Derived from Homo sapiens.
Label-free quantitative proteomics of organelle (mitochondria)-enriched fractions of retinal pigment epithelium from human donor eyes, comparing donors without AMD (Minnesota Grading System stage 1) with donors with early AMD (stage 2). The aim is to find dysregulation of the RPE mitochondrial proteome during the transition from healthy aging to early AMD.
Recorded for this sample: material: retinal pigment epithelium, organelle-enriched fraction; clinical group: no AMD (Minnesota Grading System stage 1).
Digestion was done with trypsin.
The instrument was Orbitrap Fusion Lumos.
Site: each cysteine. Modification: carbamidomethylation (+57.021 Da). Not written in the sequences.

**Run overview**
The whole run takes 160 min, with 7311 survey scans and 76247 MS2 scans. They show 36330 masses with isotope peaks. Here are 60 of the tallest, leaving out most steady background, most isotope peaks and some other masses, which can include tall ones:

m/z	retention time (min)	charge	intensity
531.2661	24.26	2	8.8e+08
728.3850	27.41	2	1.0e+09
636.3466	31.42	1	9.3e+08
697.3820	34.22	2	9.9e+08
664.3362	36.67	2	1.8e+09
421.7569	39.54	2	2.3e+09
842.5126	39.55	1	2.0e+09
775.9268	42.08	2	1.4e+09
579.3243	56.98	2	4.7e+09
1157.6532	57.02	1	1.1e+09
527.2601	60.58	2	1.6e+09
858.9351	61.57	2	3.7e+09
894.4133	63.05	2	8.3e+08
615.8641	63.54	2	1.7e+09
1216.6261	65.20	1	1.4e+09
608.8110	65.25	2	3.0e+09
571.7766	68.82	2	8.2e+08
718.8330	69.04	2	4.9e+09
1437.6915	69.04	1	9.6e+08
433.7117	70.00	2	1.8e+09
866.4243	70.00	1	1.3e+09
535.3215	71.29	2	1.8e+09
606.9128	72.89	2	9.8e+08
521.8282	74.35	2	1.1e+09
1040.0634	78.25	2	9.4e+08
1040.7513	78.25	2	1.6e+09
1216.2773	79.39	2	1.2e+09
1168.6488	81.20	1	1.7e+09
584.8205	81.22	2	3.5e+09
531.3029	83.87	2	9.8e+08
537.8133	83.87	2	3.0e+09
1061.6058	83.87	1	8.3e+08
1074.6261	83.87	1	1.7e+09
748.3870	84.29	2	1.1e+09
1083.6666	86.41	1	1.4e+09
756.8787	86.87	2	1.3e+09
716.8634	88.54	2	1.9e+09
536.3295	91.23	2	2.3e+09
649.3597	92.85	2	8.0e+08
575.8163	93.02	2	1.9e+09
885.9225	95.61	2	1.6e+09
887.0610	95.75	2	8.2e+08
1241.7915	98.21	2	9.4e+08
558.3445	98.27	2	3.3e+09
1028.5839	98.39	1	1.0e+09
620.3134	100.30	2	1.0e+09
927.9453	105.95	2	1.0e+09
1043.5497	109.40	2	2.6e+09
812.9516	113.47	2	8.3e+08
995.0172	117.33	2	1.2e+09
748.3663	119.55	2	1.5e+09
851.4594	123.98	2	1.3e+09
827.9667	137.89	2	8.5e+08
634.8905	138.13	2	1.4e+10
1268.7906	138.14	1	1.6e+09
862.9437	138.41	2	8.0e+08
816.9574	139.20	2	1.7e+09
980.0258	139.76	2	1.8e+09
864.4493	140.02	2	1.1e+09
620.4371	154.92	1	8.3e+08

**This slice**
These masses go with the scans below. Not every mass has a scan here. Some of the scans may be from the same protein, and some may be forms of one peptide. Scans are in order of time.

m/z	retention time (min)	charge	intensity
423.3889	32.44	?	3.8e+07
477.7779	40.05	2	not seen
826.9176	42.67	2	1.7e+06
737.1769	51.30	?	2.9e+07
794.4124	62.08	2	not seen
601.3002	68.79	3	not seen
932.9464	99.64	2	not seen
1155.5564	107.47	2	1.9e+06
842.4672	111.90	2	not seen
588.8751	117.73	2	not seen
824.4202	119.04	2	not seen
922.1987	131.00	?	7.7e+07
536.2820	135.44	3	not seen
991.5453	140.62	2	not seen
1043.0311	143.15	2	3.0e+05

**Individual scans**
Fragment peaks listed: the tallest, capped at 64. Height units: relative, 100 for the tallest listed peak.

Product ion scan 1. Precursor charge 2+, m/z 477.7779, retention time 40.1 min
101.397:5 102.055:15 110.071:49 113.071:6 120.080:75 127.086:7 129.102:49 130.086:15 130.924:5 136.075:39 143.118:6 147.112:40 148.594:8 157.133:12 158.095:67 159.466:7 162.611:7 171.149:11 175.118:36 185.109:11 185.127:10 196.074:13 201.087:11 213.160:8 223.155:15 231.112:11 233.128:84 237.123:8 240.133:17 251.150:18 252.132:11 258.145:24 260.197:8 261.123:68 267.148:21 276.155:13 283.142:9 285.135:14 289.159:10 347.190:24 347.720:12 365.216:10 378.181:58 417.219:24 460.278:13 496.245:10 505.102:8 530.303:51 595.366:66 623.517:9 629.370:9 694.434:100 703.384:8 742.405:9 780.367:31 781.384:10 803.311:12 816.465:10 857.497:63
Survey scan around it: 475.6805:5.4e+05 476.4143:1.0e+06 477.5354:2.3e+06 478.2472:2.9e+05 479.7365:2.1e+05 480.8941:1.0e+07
Sequences that fit:
  PYVGIHLR | 0.99
From: GDP-fucose protein O-fucosyltransferase 1 (POFUT1, Q9H488)
Interpreted peaks:
- immonium H, 110.07
- immonium Y, 136.08
- y1, 175.12
- int. IH-CO, 223.16
- a2, 233.13
- int. IH, 251.15
- b2, 261.12
- y6²⁺, 347.72
- y5, 595.37
- y6, 694.43
- y7, 857.50

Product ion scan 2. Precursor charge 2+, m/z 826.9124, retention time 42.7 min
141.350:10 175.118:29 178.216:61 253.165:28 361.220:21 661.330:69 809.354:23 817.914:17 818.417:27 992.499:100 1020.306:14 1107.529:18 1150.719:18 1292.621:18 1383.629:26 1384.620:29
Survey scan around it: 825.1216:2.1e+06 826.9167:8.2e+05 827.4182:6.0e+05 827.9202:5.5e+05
Sequences that fit:
  IREFDSSTLNESVR | 0.90
From: Protein YIPF6 (YIPF6, Q96EC8)
Interpreted peaks:
- y1, 175.12
- b2-NH3, 253.17
- y3, 361.22
- b5, 661.33
- prec-H2O²⁺, 817.91
- prec-H2O²⁺ iso1, 818.42
- y9, 992.50
- y10, 1107.53
- b11, 1292.62
- y12, 1383.63
- y12 iso1, 1384.62

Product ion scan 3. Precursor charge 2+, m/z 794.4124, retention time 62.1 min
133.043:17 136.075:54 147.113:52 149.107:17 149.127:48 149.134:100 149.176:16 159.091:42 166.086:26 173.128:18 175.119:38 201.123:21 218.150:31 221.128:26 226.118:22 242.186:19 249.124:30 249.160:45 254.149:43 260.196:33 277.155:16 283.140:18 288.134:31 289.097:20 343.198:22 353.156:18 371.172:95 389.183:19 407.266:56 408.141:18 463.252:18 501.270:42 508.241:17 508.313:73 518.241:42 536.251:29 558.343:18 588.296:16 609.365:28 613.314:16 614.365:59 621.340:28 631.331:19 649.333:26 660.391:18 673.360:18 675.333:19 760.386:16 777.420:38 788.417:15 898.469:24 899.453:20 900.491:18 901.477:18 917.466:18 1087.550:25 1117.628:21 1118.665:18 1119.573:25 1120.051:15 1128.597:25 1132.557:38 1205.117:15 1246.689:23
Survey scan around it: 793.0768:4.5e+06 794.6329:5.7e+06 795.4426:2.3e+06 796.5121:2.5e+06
Sequences that fit:
  GVVSLSQELSSPEQK | 0.90
From: AP-4 complex subunit mu-1 (AP4M1, O00189)
Interpreted peaks:
- y1, 147.11
- b4, 343.20
- y4, 501.27
- y5, 588.30
- y6, 675.33
- y7, 788.42
- y8-H2O, 899.45
- y8, 917.47
- b11, 1087.55
- y10, 1132.56

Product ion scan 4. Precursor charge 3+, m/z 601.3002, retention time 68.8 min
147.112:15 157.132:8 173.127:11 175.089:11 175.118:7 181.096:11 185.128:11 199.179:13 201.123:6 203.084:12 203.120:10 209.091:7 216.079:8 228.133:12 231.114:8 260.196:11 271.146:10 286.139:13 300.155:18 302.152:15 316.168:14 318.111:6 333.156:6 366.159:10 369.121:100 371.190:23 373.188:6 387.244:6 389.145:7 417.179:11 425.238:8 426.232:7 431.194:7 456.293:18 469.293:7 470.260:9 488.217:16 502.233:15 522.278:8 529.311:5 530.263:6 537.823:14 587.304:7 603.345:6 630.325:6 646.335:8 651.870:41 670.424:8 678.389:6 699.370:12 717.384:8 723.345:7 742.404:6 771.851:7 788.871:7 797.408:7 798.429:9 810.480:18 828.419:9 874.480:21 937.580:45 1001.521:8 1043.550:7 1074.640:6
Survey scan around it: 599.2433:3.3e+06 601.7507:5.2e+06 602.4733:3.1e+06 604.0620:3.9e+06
Sequences that fit:
  [Gln->pyro-Glu]-QPCMPMHPDRPLVIK | 0.99
From: Signal transducer and activator of transcription 3 (STAT3, P40763)
Interpreted peaks:
- y1, 147.11
- a2, 181.10
- b2, 209.09
- y2, 260.20
- int. PMH, 366.16
- b3, 369.12
- y8²⁺, 469.29
- y9-NH3²⁺, 529.31
- y9²⁺, 537.82
- y10²⁺, 603.35
- y11²⁺, 651.87
- int. PDRPLV, 678.39
- y12²⁺, 717.38
- b13²⁺, 771.85
- y13²⁺, 797.41
- y8, 937.58
- y9, 1074.64

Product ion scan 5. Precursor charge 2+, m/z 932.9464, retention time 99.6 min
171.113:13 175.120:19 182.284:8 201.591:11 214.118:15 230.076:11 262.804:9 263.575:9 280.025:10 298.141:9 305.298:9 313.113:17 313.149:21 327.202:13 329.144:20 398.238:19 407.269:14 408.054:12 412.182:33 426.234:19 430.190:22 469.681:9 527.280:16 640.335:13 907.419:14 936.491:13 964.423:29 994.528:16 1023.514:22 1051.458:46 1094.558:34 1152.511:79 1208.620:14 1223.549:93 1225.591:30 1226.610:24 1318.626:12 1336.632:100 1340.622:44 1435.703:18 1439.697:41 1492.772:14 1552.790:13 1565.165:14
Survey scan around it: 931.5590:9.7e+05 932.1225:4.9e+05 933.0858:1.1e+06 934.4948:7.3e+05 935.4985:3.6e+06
Sequences that fit:
  VNDTVLATSGYVFCYR | 0.99
From: Peroxisome assembly protein 12 (PEX12, O00623)
Interpreted peaks:
- y1, 175.12
- b2, 214.12
- int. ND, 230.08
- b3, 329.14
- b4-H2O, 412.18
- b4, 430.19
- y6, 907.42
- y7, 964.42
- y8, 1051.46
- y9, 1152.51
- y10, 1223.55
- y11-H2O, 1318.63
- y11, 1336.63
- y12, 1435.70

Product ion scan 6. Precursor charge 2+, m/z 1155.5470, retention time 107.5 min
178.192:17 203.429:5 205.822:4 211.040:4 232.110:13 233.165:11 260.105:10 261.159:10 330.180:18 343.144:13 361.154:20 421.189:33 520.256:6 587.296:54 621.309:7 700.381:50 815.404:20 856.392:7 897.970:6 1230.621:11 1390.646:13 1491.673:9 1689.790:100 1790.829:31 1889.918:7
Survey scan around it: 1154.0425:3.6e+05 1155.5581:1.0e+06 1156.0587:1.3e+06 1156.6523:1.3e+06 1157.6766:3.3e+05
Sequences that fit:
  FICVTPTTCSNTIDLPMSPR | 0.99
From: Signal transducer and activator of transcription 3 (STAT3, P40763)
Interpreted peaks:
- int. CV-CO, 232.11
- a2, 233.17
- int. CV, 260.11
- b2, 261.16
- int. CVT-H2O, 343.14
- int. CVT, 361.15
- b3, 421.19
- b4, 520.26
- y5, 587.30
- b5, 621.31
- y6, 700.38
- y7, 815.40
- y11, 1230.62
- y12, 1390.65
- y13, 1491.67
- y15, 1689.79
- y16, 1790.83
- y17, 1889.92

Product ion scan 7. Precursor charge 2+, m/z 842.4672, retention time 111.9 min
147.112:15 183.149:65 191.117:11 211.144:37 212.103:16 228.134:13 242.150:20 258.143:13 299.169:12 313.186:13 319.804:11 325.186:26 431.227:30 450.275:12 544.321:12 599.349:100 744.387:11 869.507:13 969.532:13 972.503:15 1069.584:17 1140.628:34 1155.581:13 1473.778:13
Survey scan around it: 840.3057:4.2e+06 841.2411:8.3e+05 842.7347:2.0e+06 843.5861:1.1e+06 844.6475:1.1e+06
Sequences that fit:
  PLYGIAEVEIPNIQK | 0.99
From: Rho GTPase-activating protein 17 (ARHGAP17, Q68EM7)
Interpreted peaks:
- y1, 147.11
- a2, 183.15
- b2, 211.14
- int. PN, 212.10
- int. NI, 228.13
- int. IQ, 242.15
- y2-NH3, 258.14
- int. IPN, 325.19
- b4, 431.23
- y5, 599.35
- b7, 744.39
- b9, 972.50
- y9, 1069.58
- y10, 1140.63
- y13, 1473.78

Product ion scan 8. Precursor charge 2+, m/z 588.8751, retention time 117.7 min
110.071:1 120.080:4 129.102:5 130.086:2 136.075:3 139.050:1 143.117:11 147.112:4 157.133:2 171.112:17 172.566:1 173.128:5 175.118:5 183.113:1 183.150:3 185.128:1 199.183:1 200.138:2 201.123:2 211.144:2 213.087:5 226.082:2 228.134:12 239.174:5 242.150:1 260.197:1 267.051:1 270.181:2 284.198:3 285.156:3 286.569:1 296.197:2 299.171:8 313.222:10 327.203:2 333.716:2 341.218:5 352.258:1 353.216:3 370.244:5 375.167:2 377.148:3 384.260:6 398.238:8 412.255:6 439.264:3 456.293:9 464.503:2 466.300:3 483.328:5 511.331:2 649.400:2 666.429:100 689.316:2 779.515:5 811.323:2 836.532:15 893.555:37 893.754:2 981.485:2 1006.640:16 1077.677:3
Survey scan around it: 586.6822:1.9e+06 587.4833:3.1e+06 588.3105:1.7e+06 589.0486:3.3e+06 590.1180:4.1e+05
Sequences that fit: no reliable match

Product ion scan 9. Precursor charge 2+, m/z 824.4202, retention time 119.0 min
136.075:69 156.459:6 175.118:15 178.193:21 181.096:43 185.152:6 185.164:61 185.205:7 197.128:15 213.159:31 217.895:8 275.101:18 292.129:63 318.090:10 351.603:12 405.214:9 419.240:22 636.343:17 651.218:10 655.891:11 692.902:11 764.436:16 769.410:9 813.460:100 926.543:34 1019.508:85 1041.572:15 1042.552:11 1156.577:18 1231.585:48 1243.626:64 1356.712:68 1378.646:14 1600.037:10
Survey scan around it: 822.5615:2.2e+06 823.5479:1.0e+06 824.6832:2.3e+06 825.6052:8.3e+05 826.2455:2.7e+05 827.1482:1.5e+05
Sequences that fit:
  YQLSDDLPSPLPFR | 0.99
From: AP-4 complex subunit mu-1 (AP4M1, O00189)
Interpreted peaks:
- immonium Y, 136.08
- y1, 175.12
- b2-NH3, 275.10
- b2, 292.13
- int. SDD, 318.09
- b3, 405.21
- y3, 419.24
- y7, 813.46
- y8, 926.54
- y9, 1041.57
- y11, 1243.63
- y12, 1356.71

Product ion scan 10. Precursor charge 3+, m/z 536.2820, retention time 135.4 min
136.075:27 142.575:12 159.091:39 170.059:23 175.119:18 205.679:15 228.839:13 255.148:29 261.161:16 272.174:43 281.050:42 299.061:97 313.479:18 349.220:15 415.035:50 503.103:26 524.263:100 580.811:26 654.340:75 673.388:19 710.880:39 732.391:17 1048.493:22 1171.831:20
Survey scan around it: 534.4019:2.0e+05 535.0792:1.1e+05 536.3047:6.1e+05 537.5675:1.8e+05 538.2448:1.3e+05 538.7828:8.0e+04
Sequences that fit:
  WLFLPFEDDLRR | 0.99
From: Nucleoredoxin-like protein 1 (NXNL1, Q96CM4)
Interpreted peaks:
- immonium W, 159.09
- y1, 175.12
- int. LF, 261.16
- a2, 272.17
- y8²⁺, 524.26
- y9²⁺, 580.81
- y10²⁺, 654.34
- y11²⁺, 710.88

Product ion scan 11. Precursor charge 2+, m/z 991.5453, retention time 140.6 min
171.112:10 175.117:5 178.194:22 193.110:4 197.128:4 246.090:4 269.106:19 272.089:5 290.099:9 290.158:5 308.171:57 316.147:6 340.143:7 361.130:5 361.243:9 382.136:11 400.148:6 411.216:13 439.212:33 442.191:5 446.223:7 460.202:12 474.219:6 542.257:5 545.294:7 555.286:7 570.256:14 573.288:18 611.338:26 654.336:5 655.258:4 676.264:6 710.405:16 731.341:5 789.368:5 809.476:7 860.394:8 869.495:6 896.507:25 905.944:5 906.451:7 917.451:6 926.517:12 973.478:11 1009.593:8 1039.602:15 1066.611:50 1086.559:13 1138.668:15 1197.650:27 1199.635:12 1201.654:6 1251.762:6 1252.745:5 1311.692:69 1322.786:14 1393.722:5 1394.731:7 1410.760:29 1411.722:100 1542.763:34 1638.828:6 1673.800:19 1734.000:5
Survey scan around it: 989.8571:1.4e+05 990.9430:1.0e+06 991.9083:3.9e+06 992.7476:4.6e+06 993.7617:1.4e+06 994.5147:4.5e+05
Sequences that fit:
  M[Oxidation]TPSNIAIVLGPNLLWAR | 0.90
From: Rho GTPase-activating protein 17 (ARHGAP17, Q68EM7)
Interpreted peaks:
- y1, 175.12
- b7, 731.34
- y7, 869.50
- y8, 926.52
- y9, 1039.60
- y10, 1138.67
- y11, 1251.76
- y12, 1322.79
- y16, 1734.00
Probably co-isolated: VASSDLVNMGISVVSYTLK (2+, m/z 992.02): b2 171.11, y3 361.24, b5 460.20, b6 573.29, y5 611.34, y6 710.41, y7 809.48, y8 896.51, y9 1009.59, y10 1066.61, y11 1197.65, y12 1311.69, y13 1410.76

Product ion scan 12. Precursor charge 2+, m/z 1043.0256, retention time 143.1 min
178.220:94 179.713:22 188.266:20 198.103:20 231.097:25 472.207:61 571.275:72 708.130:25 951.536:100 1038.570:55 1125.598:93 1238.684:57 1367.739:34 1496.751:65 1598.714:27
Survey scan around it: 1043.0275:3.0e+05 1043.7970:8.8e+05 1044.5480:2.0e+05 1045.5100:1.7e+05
Sequences that fit:
  DPSTLGFLEAAVKISHTSPD | 0.60
From: Synaptotagmin-6 (SYT6, Q5T7P8), if the peptide is right
Interpreted peaks:
- y2, 231.10
- b6, 571.28
- y11, 1125.60
- y13, 1367.74
- y14-H2O, 1496.75

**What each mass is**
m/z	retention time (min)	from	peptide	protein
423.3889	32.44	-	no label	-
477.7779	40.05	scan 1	PYVGIHLR	POFUT1
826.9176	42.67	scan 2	IREFDSSTLNESVR	YIPF6
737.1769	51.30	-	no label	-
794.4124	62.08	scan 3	GVVSLSQELSSPEQK	AP4M1
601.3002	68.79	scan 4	[Gln->pyro-Glu]-QPCMPMHPDRPLVIK	STAT3
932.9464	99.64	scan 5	VNDTVLATSGYVFCYR	PEX12
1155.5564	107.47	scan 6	FICVTPTTCSNTIDLPMSPR	STAT3
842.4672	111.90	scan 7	PLYGIAEVEIPNIQK	ARHGAP17
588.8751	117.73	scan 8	no label	-
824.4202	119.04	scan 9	YQLSDDLPSPLPFR	AP4M1
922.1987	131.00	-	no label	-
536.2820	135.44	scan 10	WLFLPFEDDLRR	NXNL1
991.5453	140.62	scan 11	M[Oxidation]TPSNIAIVLGPNLLWAR	ARHGAP17
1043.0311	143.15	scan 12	DPSTLGFLEAAVKISHTSPD (uncertain)	SYT6, if the peptide is right

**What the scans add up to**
- Scans 3 and 9: 2 peptides of AP-4 complex subunit mu-1 (AP4M1, O00189). These scans cover residues 284-297 and 339-353 of its 453 residues.
- Scans 4 and 6: 2 peptides of Signal transducer and activator of transcription 3 (STAT3, P40763). These scans cover residues 326-340 and 710-729 of its 770 residues.
- Scans 7 and 11: 2 peptides of Rho GTPase-activating protein 17 (ARHGAP17, Q68EM7). These scans cover residues 122-136 and 394-411 of its 881 residues.